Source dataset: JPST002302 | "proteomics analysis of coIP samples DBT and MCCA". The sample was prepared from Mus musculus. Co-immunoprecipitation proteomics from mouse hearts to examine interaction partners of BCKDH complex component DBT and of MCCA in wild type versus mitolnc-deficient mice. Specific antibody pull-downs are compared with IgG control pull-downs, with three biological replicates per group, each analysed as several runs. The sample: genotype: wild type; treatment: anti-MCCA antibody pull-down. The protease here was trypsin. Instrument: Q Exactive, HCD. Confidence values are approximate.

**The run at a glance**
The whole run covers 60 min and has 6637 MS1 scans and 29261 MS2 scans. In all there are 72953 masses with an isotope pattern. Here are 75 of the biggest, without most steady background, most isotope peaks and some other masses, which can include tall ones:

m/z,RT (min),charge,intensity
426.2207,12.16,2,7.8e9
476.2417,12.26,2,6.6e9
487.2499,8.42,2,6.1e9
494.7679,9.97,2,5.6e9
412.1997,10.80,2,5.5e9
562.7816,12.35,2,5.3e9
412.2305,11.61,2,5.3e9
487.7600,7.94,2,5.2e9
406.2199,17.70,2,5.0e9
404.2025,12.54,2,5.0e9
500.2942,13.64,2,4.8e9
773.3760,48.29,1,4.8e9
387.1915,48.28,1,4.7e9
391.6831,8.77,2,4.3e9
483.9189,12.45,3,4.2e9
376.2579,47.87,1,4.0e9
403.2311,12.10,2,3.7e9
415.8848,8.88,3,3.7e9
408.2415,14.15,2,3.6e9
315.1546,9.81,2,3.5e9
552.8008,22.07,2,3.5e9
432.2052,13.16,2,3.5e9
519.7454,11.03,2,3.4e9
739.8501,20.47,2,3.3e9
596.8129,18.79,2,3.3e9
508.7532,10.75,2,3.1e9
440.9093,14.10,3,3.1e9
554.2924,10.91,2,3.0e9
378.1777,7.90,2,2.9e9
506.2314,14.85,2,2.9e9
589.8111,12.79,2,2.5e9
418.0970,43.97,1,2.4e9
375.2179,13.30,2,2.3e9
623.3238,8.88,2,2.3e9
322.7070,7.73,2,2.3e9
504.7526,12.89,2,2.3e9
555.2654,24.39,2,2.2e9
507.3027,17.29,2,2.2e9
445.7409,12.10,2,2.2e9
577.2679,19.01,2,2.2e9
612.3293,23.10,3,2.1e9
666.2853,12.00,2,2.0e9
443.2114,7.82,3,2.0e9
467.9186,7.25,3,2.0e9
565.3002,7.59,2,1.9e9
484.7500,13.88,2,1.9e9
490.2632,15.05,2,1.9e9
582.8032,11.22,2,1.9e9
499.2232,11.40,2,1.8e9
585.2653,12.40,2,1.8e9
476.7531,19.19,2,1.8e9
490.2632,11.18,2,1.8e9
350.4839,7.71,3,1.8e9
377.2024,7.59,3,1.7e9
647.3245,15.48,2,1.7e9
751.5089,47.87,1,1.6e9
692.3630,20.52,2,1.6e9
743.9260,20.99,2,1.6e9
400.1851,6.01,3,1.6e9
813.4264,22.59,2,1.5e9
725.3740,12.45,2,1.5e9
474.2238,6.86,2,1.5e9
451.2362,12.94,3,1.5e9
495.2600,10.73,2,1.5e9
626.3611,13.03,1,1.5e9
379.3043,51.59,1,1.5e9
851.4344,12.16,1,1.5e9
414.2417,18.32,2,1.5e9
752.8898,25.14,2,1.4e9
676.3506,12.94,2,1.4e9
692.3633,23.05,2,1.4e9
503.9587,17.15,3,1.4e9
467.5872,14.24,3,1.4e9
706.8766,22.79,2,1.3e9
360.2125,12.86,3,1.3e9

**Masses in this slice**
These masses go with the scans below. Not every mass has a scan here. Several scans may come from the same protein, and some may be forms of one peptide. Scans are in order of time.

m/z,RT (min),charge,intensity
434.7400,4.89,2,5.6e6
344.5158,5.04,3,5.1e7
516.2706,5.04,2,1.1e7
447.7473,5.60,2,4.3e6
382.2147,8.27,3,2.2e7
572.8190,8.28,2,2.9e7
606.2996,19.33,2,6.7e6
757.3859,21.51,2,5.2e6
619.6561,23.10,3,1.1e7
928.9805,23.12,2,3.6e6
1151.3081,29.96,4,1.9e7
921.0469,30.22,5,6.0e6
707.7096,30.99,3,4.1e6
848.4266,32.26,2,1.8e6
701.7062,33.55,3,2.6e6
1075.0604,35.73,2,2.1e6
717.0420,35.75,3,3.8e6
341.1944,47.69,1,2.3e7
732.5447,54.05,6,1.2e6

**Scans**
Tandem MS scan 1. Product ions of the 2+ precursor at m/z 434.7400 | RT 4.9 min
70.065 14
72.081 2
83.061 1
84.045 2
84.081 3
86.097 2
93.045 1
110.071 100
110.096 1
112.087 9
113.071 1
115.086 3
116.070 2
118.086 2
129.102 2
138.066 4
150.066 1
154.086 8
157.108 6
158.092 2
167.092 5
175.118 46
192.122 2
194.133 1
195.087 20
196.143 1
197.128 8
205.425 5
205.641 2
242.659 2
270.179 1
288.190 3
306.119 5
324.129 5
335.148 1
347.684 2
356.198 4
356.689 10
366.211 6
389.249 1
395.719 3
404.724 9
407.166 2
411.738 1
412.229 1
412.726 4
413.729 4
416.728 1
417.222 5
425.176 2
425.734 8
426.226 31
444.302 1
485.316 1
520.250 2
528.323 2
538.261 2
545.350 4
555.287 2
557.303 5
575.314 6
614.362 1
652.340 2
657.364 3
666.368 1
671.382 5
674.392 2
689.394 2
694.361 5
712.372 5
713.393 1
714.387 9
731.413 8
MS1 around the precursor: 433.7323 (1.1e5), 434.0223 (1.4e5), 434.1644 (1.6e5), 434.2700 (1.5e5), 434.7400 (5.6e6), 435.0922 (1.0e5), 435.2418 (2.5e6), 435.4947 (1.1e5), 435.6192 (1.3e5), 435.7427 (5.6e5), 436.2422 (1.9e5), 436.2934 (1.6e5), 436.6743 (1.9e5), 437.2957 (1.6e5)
Matches:
1. HGETLRR, 99%
Labelled peaks: imm. E-H2O 84.045 | imm. L/I 86.097 | imm. H 110.071 | imm. R-NH3 112.087 | y1-H2O+ 157.108 | y1-NH3+ 158.092 | a2+ 167.092 | y1+ 175.118 | b2+ 195.087 | b3-H2O+ 306.119 | b3+ 324.129 | b6++ 347.684 | y6++ 366.211 | b4-H2O+ 407.166 | b4+ 425.176 | prec-H2O++ 425.734 | prec-NH3++ 426.226 | y3+ 444.302 | b5-H2O+ 520.250 | y4-NH3+ 528.323 | b5+ 538.261 | y4+ 545.350 | y5-NH3+ 657.364 | a6+ 666.368 | y5+ 674.392 | b6+ 694.361 | y6-NH3+ 714.387 | y6+ 731.413

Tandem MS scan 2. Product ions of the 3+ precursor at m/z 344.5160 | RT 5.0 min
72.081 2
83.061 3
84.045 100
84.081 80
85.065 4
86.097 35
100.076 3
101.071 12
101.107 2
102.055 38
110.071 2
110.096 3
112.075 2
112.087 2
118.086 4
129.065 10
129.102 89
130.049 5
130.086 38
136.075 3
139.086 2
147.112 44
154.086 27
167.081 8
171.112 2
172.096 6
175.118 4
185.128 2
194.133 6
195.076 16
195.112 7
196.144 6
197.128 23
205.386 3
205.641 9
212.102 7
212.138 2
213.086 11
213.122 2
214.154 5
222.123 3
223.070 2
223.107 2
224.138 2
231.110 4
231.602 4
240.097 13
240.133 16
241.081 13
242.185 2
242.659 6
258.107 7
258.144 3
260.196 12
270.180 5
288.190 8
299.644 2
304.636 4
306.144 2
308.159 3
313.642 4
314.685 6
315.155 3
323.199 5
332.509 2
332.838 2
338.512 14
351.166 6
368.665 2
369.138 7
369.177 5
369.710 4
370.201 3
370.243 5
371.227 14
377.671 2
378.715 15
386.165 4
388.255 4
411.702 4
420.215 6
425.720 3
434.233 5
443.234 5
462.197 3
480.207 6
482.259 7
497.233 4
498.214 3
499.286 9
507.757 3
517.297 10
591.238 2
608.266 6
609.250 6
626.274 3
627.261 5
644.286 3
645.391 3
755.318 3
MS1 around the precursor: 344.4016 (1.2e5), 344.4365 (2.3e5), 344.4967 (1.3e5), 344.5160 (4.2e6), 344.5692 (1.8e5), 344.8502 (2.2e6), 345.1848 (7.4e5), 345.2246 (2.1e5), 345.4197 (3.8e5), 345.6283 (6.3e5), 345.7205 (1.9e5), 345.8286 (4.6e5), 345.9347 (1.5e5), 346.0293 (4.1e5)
Matches:
1. QEEKEQIK, 99%
Labelled peaks: imm. E-H2O 84.045 | imm. K-NH3 84.081 | imm. L/I 86.097 | a1+ 101.071 | imm. K 101.107 | imm. E 102.055 | y1-H2O+ 129.102 | y1-NH3+ 130.086 | y1+ 147.112 | b2-H2O+ 240.097 | b2-NH3+ 241.081 | y2-H2O+ 242.185 | b2+ 258.107 | y2+ 260.196 | b5-H2O++ 313.642 | y5-NH3++ 314.685 | y5++ 323.199 | prec-H2O+++ 338.512 | b3-H2O+ 369.138 | y3-H2O+ 370.243 | y3-NH3+ 371.227 | b6-H2O++ 377.671 | y6-H2O++ 378.715 | y3+ 388.255 | y7-H2O++ 443.234 | b4-H2O+ 497.233 | b4-NH3+ 498.214 | y4-H2O+ 499.286 | y4+ 517.297 | b5-H2O+ 626.274 | b5-NH3+ 627.261 | b5+ 644.286 | y5+ 645.391 | b6-NH3+ 755.318

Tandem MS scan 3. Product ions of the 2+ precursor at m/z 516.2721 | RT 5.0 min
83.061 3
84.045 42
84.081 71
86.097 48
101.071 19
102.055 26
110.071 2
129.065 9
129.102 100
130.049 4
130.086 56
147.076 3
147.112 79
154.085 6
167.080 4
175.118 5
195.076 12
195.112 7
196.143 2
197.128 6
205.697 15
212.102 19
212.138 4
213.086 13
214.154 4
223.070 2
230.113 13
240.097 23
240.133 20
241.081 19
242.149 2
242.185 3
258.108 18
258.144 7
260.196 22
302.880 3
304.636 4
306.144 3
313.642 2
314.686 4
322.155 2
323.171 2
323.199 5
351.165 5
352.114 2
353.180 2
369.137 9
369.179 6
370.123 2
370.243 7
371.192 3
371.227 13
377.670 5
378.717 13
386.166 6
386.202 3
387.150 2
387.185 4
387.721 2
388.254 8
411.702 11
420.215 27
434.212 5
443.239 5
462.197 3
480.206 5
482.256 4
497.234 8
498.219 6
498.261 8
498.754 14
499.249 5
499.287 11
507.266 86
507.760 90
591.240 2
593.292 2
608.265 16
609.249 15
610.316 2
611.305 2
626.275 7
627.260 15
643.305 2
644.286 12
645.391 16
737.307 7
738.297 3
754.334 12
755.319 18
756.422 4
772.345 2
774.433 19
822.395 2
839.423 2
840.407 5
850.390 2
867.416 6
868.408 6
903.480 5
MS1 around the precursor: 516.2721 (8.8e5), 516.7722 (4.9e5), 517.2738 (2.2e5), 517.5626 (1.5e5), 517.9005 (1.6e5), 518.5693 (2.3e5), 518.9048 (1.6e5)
Same neutral mass as scan 2, in a different charge state and at about the same time. Shared peaks include scan 2's b2+, b5+, y1+, y2+, y3+, y5+ and y5++.
Matches:
1. QEEKEQIK, 99%
Labelled peaks: imm. E-H2O 84.045 | imm. K-NH3 84.081 | imm. L/I 86.097 | a1+ 101.071 | imm. E 102.055 | y1-H2O+ 129.102 | y1-NH3+ 130.086 | y1+ 147.112 | QI-CO internal 214.154 | a2+ 230.113 | b2-H2O+ 240.097 | EK-H2O internal 240.133 | b2-NH3+ 241.081 | QI internal 242.149 | y2-H2O+ 242.185 | b2+ 258.108 | EK internal 258.144 | y2+ 260.196 | b5-H2O++ 313.642 | y5-NH3++ 314.686 | y5++ 323.199 | EQI-H2O internal 353.180 | b3-H2O+ 369.137 | b3-NH3+ 370.123 | y3-H2O+ 370.243 | EQI internal 371.192 | y3-NH3+ 371.227 | b6-H2O++ 377.670 | y6-H2O++ 378.717 | KEQ internal 386.202 | b3+ 387.150 | EEK internal 387.185 | y6++ 387.721 | y3+ 388.254 | b7-H2O++ 434.212 | y7-H2O++ 443.239 | b4-H2O+ 497.234 | b4-NH3+ 498.219 | y4-H2O+ 499.287 | prec-H2O++ 507.266 | prec-NH3++ 507.760 | b5-H2O+ 626.275 | b5-NH3+ 627.260 | b5+ 644.286 | y5+ 645.391 | b6-H2O+ 754.334 | b6-NH3+ 755.319 | y6-H2O+ 756.422 | b6+ 772.345 | y6+ 774.433 | b7-H2O+ 867.416 | b7-NH3+ 868.408 | y7+ 903.480

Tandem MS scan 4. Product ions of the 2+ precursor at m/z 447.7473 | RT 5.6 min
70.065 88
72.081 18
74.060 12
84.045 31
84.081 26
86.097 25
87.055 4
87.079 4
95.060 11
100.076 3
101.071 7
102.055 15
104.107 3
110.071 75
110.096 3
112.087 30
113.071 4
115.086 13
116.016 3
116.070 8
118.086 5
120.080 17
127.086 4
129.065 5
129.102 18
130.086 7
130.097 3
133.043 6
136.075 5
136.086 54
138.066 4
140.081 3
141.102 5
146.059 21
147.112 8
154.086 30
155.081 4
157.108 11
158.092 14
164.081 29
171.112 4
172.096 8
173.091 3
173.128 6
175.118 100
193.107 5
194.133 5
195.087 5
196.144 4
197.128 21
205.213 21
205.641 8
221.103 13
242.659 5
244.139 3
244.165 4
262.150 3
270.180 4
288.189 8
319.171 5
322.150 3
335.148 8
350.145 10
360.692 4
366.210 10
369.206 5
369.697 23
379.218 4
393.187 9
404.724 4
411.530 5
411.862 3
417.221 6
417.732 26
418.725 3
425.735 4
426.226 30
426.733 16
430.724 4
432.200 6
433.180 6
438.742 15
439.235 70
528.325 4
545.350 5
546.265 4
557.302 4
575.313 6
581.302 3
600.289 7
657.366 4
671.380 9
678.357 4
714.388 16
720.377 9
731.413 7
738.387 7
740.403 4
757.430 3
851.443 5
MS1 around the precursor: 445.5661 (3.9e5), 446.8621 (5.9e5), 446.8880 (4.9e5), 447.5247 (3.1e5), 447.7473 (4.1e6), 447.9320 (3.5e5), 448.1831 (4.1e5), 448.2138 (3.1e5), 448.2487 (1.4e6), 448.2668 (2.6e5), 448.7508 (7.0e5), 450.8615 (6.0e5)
Against scan 1, this peptide measures about 26.01 Da heavier. The peaks in common include that scan's y1+, y4+, y6+ and y6++. Shifted by that mass, divided by the ion's charge: scan 1's b2+ to 221.103, b3+ to 350.145, b6+ to 720.377, b6++ to 360.692.
Matches:
1. (+26.02)-HGETLRR, 75%
Labelled peaks: imm. T 74.060 | imm. E-H2O 84.045 | imm. L/I 86.097 | imm. E 102.055 | imm. H 110.071 | imm. R-NH3 112.087 | a1+ 136.086 | y1-H2O+ 157.108 | y1-NH3+ 158.092 | b1+ 164.081 | y1+ 175.118 | a2+ 193.107 | b2+ 221.103 | a3+ 322.150 | b3+ 350.145 | b6++ 360.692 | y6++ 366.210 | b4-H2O+ 433.180 | prec-H2O++ 438.742 | prec-NH3++ 439.235 | y4-NH3+ 528.325 | y4+ 545.350 | b5-H2O+ 546.265 | y5-NH3+ 657.366 | y6-NH3+ 714.388 | b6+ 720.377 | y6+ 731.413

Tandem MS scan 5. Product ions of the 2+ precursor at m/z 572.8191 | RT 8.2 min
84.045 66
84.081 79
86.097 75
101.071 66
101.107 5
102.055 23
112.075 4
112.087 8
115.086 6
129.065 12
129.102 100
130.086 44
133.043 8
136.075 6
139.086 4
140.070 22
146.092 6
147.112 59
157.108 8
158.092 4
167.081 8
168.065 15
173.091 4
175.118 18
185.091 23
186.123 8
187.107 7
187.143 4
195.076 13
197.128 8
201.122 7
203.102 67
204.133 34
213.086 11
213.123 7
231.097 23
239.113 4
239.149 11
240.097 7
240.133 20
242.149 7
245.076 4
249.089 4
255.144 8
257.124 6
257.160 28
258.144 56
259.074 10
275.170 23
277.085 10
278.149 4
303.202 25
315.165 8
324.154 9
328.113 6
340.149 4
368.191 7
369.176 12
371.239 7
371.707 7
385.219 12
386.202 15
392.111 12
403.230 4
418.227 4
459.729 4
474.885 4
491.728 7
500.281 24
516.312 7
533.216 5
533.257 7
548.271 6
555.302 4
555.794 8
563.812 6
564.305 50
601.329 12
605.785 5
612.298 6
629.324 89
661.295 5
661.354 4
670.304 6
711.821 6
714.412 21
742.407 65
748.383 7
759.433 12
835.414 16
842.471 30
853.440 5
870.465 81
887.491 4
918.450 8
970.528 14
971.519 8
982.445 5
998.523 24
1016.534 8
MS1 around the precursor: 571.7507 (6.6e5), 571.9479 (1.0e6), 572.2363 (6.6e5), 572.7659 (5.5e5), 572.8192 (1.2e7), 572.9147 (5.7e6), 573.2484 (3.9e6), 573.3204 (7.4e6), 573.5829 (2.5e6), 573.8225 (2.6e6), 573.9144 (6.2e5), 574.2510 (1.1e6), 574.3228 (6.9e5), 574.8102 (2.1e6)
Matches:
1. RTIEELQQK, 99%
Labelled peaks: imm. E-H2O 84.045 | imm. K-NH3 84.081 | imm. L/I 86.097 | imm. Q 101.071 | imm. K 101.107 | imm. E 102.055 | imm. R-NH3 112.087 | y1-H2O+ 129.102 | y1-NH3+ 130.086 | y1+ 147.112 | y2-H2O+ 257.160 | y2-NH3+ 258.144 | y2+ 275.170 | b5++ 315.165 | b3+ 371.239 | b6++ 371.707 | y3-H2O+ 385.219 | y3-NH3+ 386.202 | y3+ 403.230 | b4+ 500.281 | y4+ 516.312 | prec-H2O++ 563.812 | prec-NH3++ 564.305 | a5+ 601.329 | b5-NH3+ 612.298 | b5+ 629.324 | a6+ 714.412 | b6+ 742.407 | a7+ 842.471 | b7-NH3+ 853.440 | b7+ 870.465 | a8+ 970.528 | b8+ 998.523

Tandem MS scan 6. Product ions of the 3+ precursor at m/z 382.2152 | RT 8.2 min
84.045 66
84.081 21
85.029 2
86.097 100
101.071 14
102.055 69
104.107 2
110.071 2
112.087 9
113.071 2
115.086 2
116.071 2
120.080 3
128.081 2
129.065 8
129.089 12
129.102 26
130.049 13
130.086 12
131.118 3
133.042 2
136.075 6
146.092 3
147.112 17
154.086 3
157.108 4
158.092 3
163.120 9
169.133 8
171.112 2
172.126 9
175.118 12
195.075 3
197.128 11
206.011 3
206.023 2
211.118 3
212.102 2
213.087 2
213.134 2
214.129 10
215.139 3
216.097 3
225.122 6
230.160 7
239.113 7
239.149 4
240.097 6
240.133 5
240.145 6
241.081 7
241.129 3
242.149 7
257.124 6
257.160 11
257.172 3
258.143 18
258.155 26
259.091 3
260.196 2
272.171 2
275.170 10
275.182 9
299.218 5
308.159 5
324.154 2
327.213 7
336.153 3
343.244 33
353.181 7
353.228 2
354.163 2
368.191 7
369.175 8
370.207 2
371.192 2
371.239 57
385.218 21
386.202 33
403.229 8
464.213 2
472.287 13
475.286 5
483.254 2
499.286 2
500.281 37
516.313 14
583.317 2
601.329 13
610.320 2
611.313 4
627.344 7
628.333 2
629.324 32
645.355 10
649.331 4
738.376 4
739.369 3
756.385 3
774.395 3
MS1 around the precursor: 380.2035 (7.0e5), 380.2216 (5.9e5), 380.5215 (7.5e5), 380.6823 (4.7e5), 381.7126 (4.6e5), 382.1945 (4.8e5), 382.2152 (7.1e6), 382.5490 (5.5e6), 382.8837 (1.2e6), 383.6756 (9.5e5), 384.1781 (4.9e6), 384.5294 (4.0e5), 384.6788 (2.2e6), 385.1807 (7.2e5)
The same neutral mass as scan 5, in a different charge state and at about the same time. Shared peaks include scan 5's b3+, b4+, b5+, y1+, y2+, y3+ and y4+.
Matches:
1. RTIEELQQK, 99%
Labelled peaks: imm. E-H2O 84.045 | imm. K-NH3 84.081 | imm. L/I 86.097 | imm. Q 101.071 | imm. E 102.055 | imm. R-NH3 112.087 | y1-H2O+ 129.102 | y1-NH3+ 130.086 | y1+ 147.112 | TI-H2O internal 197.128 | TI internal 215.139 | a2+ 230.160 | b2-H2O+ 240.145 | EE-H2O internal 241.081 | b2-NH3+ 241.129 | LQ internal 242.149 | QQ internal 257.124 | y2-H2O+ 257.160 | y2-NH3+ 258.143 | b2+ 258.155 | EE internal 259.091 | y2+ 275.170 | a3+ 343.244 | ELQ-H2O internal 353.181 | b3-H2O+ 353.228 | LQQ internal 370.207 | ELQ internal 371.192 | b3+ 371.239 | y3-H2O+ 385.218 | y3-NH3+ 386.202 | y3+ 403.229 | a4+ 472.287 | b4-NH3+ 483.254 | y4-NH3+ 499.286 | b4+ 500.281 | y4+ 516.313 | a5+ 601.329 | b5-H2O+ 611.313 | y5-H2O+ 627.344 | y5-NH3+ 628.333 | b5+ 629.324 | y5+ 645.355 | y6-H2O+ 756.385 | y6+ 774.395

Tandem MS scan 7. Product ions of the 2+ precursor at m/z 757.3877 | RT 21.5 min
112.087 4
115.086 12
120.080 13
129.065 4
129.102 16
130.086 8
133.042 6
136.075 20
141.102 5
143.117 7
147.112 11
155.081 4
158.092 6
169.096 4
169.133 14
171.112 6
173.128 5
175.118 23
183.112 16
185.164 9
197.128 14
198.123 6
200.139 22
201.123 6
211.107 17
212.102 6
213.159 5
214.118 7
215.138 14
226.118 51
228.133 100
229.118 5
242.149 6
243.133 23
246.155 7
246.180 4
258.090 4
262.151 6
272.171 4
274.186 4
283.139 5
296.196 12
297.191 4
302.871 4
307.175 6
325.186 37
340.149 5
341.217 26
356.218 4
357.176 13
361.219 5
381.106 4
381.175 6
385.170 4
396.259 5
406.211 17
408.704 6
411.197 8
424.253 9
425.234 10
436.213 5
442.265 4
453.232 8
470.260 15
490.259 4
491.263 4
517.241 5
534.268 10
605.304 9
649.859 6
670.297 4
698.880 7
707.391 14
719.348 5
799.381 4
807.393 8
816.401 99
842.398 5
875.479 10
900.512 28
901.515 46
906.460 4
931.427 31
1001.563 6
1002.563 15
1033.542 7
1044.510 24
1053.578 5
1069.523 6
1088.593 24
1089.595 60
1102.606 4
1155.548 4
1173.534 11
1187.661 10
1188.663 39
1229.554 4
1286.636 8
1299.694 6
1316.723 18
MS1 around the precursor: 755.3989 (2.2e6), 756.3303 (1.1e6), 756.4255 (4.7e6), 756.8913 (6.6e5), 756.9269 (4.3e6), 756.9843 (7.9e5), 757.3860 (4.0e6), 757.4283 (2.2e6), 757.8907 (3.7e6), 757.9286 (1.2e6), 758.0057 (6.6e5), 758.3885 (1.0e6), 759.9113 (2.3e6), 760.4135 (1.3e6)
Matches:
1. LNLEIDPNAQC(+57.02)VK, 99%
Labelled peaks: y1-H2O+ 129.102 | y1-NH3+ 130.086 | imm. C(cam) 133.042 | y1+ 147.112 | a2+ 200.139 | b2-NH3+ 211.107 | b2+ 228.133 | y2+ 246.180 | PNA internal 283.139 | b3+ 341.217 | LEI internal 356.218 | NLE internal 357.176 | y3+ 406.211 | y7++ 408.704 | PNAQ internal 411.197 | a4+ 442.265 | b4-NH3+ 453.232 | b4+ 470.260 | y4-NH3+ 517.241 | y4+ 534.268 | y5+ 605.304 | PNAQC(+57.02)V internal 670.297 | y6+ 719.348 | y7-NH3+ 799.381 | y7+ 816.401 | y8+ 931.427 | y9+ 1044.510 | y10-H2O+ 1155.548 | y11+ 1286.636

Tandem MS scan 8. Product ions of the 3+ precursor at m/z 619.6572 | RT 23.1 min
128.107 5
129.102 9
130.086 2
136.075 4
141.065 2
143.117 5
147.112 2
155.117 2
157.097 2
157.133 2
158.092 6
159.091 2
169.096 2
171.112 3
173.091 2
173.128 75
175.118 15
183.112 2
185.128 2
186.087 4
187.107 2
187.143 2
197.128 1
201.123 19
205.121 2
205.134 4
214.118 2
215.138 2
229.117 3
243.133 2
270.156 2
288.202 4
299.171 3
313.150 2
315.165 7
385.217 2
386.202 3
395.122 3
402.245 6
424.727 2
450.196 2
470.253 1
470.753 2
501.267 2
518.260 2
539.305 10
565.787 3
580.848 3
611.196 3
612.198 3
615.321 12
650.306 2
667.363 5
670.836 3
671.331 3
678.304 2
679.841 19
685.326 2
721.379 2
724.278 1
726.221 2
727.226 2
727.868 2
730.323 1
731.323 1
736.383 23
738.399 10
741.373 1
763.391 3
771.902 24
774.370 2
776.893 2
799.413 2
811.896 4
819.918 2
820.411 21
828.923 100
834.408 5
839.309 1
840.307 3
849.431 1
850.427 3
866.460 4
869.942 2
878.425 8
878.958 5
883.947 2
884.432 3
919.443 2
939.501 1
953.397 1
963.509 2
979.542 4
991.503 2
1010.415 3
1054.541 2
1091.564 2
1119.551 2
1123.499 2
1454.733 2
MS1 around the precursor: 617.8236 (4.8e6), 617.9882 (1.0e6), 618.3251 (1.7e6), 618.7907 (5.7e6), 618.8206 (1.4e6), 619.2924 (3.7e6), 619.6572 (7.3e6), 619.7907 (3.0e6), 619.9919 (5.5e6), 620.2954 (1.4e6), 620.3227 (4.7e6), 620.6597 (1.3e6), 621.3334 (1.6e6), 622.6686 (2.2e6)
Matches:
1. TVNALEVELQAQHNLR plus a sodium ion in place of a proton (+21.982 Da), site not determined, 90%
Labelled peaks: AL-CO internal 157.133 | y1-NH3+ 158.092 | a2+ 173.128 | y1+ 175.118 | b2-H2O+ 183.112 | AL internal 185.128 | NA internal 186.087 | b2+ 201.123 | VN internal 214.118 | LE-CO internal 215.138 | EV internal 229.117 | LE internal 243.133 | y4++ 270.156 | y2+ 288.202 | NAL internal 299.171 | b3+ 315.165 | y3-NH3+ 385.217 | b4+ 386.202 | y3+ 402.245 | y4+ 539.305 | y9++ 565.787 | y10++ 615.321 | y5+ 667.363 | y11-H2O++ 670.836 | y11-NH3++ 671.331 | y11++ 679.841 | y6-NH3+ 721.379 | y12-NH3++ 727.868 | y12++ 736.383 | y6+ 738.399 | y13-NH3++ 763.391 | y13++ 771.902 | y14-H2O++ 819.918 | y14-NH3++ 820.411 | y14++ 828.923 | y7-NH3+ 849.431 | a8+ 850.427 | y7+ 866.460 | y15-NH3++ 869.942 | b8+ 878.425 | a9+ 963.509 | y8+ 979.542 | b9+ 991.503 | y12-NH3+ 1454.733

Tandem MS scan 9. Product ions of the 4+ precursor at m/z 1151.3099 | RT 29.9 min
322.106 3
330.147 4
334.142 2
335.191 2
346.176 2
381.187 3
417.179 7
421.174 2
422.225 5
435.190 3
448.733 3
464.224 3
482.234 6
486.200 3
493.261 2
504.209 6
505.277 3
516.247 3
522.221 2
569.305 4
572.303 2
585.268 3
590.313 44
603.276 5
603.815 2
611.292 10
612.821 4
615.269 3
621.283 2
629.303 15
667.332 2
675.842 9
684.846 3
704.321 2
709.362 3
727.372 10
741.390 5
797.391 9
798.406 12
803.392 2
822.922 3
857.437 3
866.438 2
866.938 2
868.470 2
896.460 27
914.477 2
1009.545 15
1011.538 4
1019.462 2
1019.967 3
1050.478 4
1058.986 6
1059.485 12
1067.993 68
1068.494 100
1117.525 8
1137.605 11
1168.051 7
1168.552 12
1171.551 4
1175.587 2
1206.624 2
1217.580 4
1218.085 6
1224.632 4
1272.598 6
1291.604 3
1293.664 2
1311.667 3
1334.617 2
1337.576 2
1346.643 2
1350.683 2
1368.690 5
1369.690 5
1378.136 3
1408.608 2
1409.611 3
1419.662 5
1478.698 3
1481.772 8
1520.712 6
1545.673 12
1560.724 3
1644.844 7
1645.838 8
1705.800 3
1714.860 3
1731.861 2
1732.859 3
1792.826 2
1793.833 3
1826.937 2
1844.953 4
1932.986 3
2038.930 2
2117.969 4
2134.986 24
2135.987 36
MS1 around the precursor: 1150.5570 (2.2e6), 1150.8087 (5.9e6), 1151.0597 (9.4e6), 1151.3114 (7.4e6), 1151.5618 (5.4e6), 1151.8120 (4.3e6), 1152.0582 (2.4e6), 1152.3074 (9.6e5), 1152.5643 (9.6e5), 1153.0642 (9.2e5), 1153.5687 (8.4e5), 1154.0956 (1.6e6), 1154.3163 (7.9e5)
Matches:
1. DFLQAQ(+0.98)QVQSPVELYSDWLSVGHVDEFLSFVPTSDQKGFR as its M+2 isotope, 25%
2. DFLQ(+0.98)AQQVQSPVELYSDWLSVGHVDEFLSFVPTSDQKGFR as its M+2 isotope, 25%
Labelled peaks (first sequence): y12-H2O++ 675.842 | y12++ 684.846 | b6+ 704.321 | y13++ 741.390 | y12-H2O+ 1350.683 | y12+ 1368.690 | y12+ isotope 1369.690 | y13+ 1481.772 | b18-H2O+ 2117.969 | b18+ 2135.987

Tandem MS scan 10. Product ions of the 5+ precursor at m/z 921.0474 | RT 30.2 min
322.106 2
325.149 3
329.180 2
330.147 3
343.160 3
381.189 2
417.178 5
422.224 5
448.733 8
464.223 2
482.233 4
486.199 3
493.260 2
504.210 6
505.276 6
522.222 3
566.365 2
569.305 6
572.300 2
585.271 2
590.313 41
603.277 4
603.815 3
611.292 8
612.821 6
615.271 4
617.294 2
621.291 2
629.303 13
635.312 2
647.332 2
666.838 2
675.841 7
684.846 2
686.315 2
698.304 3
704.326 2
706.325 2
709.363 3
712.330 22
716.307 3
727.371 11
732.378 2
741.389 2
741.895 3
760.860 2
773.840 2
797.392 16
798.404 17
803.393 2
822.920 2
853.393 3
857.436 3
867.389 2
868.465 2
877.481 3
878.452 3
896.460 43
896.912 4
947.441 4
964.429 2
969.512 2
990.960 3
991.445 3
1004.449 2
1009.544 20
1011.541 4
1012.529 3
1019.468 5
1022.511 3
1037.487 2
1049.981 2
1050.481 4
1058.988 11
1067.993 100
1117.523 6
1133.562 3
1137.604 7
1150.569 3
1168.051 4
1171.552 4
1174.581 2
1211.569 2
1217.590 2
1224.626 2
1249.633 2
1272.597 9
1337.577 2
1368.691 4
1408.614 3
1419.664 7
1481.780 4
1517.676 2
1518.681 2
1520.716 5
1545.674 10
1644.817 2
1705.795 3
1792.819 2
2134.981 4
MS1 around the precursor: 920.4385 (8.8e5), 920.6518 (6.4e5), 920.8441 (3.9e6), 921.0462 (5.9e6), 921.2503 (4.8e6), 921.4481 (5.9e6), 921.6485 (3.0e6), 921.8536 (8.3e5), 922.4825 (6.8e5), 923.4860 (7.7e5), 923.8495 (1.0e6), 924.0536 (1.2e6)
Matches:
1. DFLQAQ(+0.98)QVQSPVELYSDWLSVGHVDEFLSFVPTSDQKGFR as its M+1 isotope, 25%
2. DFLQ(+0.98)AQQVQSPVELYSDWLSVGHVDEFLSFVPTSDQKGFR as its M+1 isotope, 20%
3. DFLQAQQVQSPVELYSDWLSVGHVDEFLSFVPTSDQKGFR as its M+2 isotope, 5%
Labelled peaks (first sequence): y12-H2O++ 675.841 | y12++ 684.846 | b6-H2O+ 686.315 | b6+ 704.326 | y6-H2O+ 732.378 | y13++ 741.389 | y13++ isotope 741.895 | y21-NH3++ 1168.051 | y22-NH3++ 1224.626 | y12+ 1368.691 | y13+ 1481.780

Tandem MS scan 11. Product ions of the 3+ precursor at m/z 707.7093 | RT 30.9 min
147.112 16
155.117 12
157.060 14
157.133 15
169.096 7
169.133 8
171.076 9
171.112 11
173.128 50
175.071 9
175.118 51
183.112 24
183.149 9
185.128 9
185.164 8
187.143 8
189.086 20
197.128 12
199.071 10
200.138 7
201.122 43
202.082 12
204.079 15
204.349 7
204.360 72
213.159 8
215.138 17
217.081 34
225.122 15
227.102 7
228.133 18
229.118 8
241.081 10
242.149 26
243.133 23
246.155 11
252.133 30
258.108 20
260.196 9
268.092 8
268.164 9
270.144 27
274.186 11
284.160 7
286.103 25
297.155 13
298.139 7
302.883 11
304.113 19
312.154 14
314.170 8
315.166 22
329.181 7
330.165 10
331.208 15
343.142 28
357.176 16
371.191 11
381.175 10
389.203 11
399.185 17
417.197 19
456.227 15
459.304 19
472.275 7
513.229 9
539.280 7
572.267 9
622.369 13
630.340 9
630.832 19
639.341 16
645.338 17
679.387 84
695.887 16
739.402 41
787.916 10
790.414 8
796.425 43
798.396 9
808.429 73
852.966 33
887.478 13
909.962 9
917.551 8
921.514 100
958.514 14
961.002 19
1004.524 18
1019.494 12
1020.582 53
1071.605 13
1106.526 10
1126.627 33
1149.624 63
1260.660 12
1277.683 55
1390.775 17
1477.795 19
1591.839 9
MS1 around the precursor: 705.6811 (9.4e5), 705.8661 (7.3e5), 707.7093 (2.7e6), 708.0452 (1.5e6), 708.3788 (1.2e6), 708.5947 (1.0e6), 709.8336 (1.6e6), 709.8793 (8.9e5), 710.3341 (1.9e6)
Matches:
1. LSSELNSLQEVLEGYKRR, 90%
Labelled peaks: SS-H2O internal 157.060 | a2+ 173.128 | SS internal 175.071 | y1+ 175.118 | b2-H2O+ 183.112 | VL-CO internal 185.164 | SE-CO internal 189.086 | SE-H2O internal 199.071 | LN-CO internal 200.138 | b2+ 201.122 | NS internal 202.082 | VL internal 213.159 | EL-CO internal 215.138 | SE internal 217.081 | EL-H2O internal 225.122 | LN internal 228.133 | EV internal 229.118 | LQ internal 242.149 | EL internal 243.133 | QE internal 258.108 | b3-H2O+ 270.144 | SSE-H2O internal 286.103 | LNS-H2O internal 297.155 | SSE internal 304.113 | SEL-H2O internal 312.154 | LNS internal 315.166 | SLQ internal 329.181 | SEL internal 330.165 | ELN internal 357.176 | LQE internal 371.191 | b4-H2O+ 399.185 | b4+ 417.197 | y3+ 459.304 | y4+ 622.369 | y10-H2O++ 630.340 | y10-NH3++ 630.832 | y10++ 639.341 | y5+ 679.387 | y11++ 695.887 | y12++ 739.402 | y13-NH3++ 787.916 | y6-H2O+ 790.414 | y13++ 796.425 | y6+ 808.429 | y14++ 852.966 | y7+ 921.514 | y16++ 961.002 | y17++ 1004.524 | y8+ 1020.582 | y9+ 1149.624 | y10-NH3+ 1260.660 | y10+ 1277.683 | y11+ 1390.775 | y12+ 1477.795 | y13+ 1591.839

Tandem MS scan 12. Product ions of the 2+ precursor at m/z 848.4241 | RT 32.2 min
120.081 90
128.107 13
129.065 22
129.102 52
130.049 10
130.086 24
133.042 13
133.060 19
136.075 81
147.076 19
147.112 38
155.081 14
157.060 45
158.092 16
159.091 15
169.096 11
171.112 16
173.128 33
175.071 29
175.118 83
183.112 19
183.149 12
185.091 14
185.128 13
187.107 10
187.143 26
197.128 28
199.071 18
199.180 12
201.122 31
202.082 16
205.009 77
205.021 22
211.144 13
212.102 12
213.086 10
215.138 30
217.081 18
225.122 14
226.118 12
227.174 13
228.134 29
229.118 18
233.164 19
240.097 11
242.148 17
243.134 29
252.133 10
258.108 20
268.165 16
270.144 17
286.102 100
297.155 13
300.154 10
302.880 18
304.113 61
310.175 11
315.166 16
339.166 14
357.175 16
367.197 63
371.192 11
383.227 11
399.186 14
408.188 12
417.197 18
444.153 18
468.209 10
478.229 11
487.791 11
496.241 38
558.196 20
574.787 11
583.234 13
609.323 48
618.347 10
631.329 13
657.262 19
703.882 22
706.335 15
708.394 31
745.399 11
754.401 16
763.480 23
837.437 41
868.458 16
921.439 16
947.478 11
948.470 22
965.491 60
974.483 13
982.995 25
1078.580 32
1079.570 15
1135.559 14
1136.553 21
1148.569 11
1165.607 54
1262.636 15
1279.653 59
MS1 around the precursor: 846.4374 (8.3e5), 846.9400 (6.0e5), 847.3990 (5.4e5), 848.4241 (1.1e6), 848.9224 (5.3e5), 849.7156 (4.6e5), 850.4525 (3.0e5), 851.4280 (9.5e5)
Matches:
1. SSELNSLQEVLEGYK, 99%
Labelled peaks: y1-H2O+ 129.102 | y1-NH3+ 130.086 | imm. Y 136.075 | a2+ 147.076 | y1+ 147.112 | b2-H2O+ 157.060 | b2+ 175.071 | b3-H2O+ 286.102 | LNS-H2O internal 297.155 | LEG internal 300.154 | b3+ 304.113 | y2+ 310.175 | LNS internal 315.166 | ELN-H2O internal 339.166 | ELN internal 357.175 | y3+ 367.197 | LQE internal 371.192 | b4-H2O+ 399.186 | b4+ 417.197 | y4-H2O+ 478.229 | y4+ 496.241 | y10-NH3++ 574.787 | y5+ 609.323 | y11-H2O++ 631.329 | y6+ 708.394 | y7+ 837.437 | y8-H2O+ 947.478 | y8-NH3+ 948.470 | y8+ 965.491 | y9+ 1078.580 | y10-NH3+ 1148.569 | y10+ 1165.607 | y11-NH3+ 1262.636 | y11+ 1279.653

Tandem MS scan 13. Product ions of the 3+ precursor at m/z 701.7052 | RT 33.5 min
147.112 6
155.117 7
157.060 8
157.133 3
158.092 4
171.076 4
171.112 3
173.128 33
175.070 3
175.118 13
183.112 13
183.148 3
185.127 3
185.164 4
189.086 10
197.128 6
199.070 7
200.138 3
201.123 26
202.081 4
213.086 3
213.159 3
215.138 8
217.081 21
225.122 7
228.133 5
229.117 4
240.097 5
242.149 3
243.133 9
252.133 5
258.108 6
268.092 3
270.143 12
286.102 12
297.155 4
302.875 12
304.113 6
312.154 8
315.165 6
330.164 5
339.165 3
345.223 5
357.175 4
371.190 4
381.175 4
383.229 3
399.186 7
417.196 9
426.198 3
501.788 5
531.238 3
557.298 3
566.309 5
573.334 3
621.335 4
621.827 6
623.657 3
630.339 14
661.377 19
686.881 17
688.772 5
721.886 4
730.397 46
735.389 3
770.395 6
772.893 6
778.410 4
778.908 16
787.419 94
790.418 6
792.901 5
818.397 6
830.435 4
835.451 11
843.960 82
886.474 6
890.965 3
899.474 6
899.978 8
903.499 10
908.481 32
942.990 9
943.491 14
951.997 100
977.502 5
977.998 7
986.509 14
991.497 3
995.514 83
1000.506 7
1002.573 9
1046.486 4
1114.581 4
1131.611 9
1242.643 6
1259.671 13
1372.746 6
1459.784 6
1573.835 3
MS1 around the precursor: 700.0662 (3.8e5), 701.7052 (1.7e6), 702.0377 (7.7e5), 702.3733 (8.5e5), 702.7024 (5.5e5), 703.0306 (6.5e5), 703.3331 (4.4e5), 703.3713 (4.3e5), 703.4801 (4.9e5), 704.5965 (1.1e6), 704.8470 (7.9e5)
Matches:
1. LSSELNSLQEVLE(-18.01)GYKRR, 35%
Labelled peaks: SS-H2O internal 157.060 | y1-NH3+ 158.092 | a2+ 173.128 | SS internal 175.070 | y1+ 175.118 | b2-H2O+ 183.112 | VL-CO internal 185.164 | SE-CO internal 189.086 | LE(-18.01)-CO internal 197.128 | SE-H2O internal 199.070 | LN-CO internal 200.138 | b2+ 201.123 | NS internal 202.081 | VL internal 213.159 | EL-CO internal 215.138 | SE internal 217.081 | LE(-18.01) internal 225.122 | LN internal 228.133 | EV internal 229.117 | QE-H2O internal 240.097 | LQ internal 242.149 | EL internal 243.133 | QE internal 258.108 | b3-H2O+ 270.143 | SSE-H2O internal 286.102 | LNS-H2O internal 297.155 | SSE internal 304.113 | SEL-H2O internal 312.154 | LNS internal 315.165 | SEL internal 330.164 | ELN-H2O internal 339.165 | ELN internal 357.175 | LQE internal 371.190 | b4-H2O+ 399.186 | b4+ 417.196 | y8++ 501.788 | y9-H2O++ 557.298 | y9++ 566.309 | y10-H2O++ 621.335 | y10-NH3++ 621.827 | y10++ 630.339 | y11++ 686.881 | y12-NH3++ 721.886 | y12++ 730.397 | y13-H2O++ 778.410 | y13-NH3++ 778.908 | y13++ 787.419 | y6+ 790.418 | y14-NH3++ 835.451 | y14++ 843.960 | y7-NH3+ 886.474 | y15-H2O++ 899.474 | y15-NH3++ 899.978 | y7+ 903.499 | y15++ 908.481 | y16-H2O++ 942.990 | y16-NH3++ 943.491 | y16++ 951.997 | y17-H2O++ 986.509 | y17++ 995.514 | y8+ 1002.573 | y9-NH3+ 1114.581 | y9+ 1131.611 | y10-NH3+ 1242.643 | y10+ 1259.671 | y11+ 1372.746 | y12+ 1459.784 | y13+ 1573.835

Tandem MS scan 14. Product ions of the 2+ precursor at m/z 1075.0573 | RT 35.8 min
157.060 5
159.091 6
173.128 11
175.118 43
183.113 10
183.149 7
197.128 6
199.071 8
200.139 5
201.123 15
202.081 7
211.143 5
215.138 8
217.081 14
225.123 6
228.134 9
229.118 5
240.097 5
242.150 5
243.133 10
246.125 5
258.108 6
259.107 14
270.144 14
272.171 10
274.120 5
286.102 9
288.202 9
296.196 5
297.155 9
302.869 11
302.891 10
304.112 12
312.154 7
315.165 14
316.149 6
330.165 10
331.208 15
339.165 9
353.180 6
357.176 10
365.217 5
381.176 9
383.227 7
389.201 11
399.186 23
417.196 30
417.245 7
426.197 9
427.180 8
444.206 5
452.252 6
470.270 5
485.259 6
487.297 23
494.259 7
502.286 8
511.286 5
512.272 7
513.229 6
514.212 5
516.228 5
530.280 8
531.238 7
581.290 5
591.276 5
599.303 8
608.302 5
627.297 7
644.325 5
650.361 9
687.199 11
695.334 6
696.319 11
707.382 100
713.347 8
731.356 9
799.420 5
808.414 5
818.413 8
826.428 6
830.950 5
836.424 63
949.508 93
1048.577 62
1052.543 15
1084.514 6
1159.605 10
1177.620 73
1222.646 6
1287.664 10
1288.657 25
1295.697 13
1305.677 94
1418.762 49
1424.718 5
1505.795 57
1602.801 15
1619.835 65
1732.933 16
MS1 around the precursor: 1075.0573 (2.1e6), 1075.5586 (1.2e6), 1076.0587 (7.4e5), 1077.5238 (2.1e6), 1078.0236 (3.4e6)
Against scan 11, the neutral mass is about 27.99 Da heavier. Shared peaks include that scan's b2+, b4+ and y1+. Moved by the same mass: scan 11's y3+ to 487.297, y4+ to 650.361, y5+ to 707.382, y6+ to 836.424, y7+ to 949.508.
Matches:
1. LSSELNSLQEVLEGYK(+27.99)RR, 90%
Labelled peaks: a2+ 173.128 | y1+ 175.118 | b2-H2O+ 183.113 | SE-H2O internal 199.071 | LN-CO internal 200.139 | b2+ 201.123 | NS internal 202.081 | EL-CO internal 215.138 | SE internal 217.081 | EL-H2O internal 225.123 | LN internal 228.134 | EV internal 229.118 | QE-H2O internal 240.097 | LQ internal 242.150 | EL internal 243.133 | QE internal 258.108 | b3-H2O+ 270.144 | SSE-H2O internal 286.102 | LNS-H2O internal 297.155 | SSE internal 304.112 | SEL-H2O internal 312.154 | LNS internal 315.165 | SEL internal 330.165 | ELN-H2O internal 339.165 | ELN internal 357.176 | a4+ 389.201 | b4-H2O+ 399.186 | b4+ 417.196 | SELN internal 444.206 | y3+ 487.297 | a5+ 502.286 | b5-H2O+ 512.272 | b5+ 530.280 | b6-NH3+ 627.297 | b6+ 644.325 | y4+ 650.361 | y5+ 707.382 | b7-H2O+ 713.347 | b7+ 731.356 | y6-H2O+ 818.413 | b8-H2O+ 826.428 | y6+ 836.424 | y7+ 949.508 | y8+ 1048.577 | b10-NH3+ 1084.514 | y9-H2O+ 1159.605 | y9+ 1177.620 | y10-H2O+ 1287.664 | y10-NH3+ 1288.657 | b12-H2O+ 1295.697 | y10+ 1305.677 | y11+ 1418.762 | b13-H2O+ 1424.718 | y12+ 1505.795 | y13-NH3+ 1602.801 | y13+ 1619.835 | y14+ 1732.933

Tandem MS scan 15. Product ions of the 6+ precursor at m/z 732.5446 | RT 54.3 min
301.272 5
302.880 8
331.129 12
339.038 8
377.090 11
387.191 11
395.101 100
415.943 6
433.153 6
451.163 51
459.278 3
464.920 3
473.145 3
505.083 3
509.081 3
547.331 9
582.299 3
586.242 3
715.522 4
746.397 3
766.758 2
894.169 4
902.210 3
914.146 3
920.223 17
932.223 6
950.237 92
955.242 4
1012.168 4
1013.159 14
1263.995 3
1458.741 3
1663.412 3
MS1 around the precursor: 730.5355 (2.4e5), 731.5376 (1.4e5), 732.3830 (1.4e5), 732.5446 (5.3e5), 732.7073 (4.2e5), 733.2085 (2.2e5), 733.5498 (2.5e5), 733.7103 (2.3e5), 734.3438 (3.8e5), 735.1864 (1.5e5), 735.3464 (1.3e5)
Matches: not identified

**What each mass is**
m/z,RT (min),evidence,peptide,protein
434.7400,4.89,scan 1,HGETLRR,-
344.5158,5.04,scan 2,QEEKEQIK,-
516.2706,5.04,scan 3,QEEKEQIK,-
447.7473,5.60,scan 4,(+26.02)-HGETLRR (uncertain),-
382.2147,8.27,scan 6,RTIEELQQK,-
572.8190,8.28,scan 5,RTIEELQQK,-
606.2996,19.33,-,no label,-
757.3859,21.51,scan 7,LNLEIDPNAQC(+57.02)VK,-
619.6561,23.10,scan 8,TVNALEVELQAQHNLR with a sodium ion in place of a proton (+21.982 Da); the site is not settled,-
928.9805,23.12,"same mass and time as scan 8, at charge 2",TVNALEVELQAQHNLR with a sodium ion in place of a proton (+21.982 Da) (unlocalised),-
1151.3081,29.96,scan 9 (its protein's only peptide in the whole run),DFLQAQ(+0.98)QVQSPVELYSDWLSVGHVDEFLSFVPTSDQKGFR as its M+2 isotope (only a guess),"Padi1, if the peptide is right (rests on one peptide)"
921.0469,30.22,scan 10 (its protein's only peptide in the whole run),DFLQAQ(+0.98)QVQSPVELYSDWLSVGHVDEFLSFVPTSDQKGFR as its M+1 isotope (only a guess),"Padi1, if the peptide is right (rests on one peptide)"
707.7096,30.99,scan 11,LSSELNSLQEVLEGYKRR,-
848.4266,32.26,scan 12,SSELNSLQEVLEGYK,-
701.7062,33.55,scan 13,LSSELNSLQEVLE(-18.01)GYKRR (only a guess),-
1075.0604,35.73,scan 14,LSSELNSLQEVLEGYK(+27.99)RR,-
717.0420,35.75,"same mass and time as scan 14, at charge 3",LSSELNSLQEVLEGYK(+27.99)RR,-
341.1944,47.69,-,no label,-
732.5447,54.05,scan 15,no label,-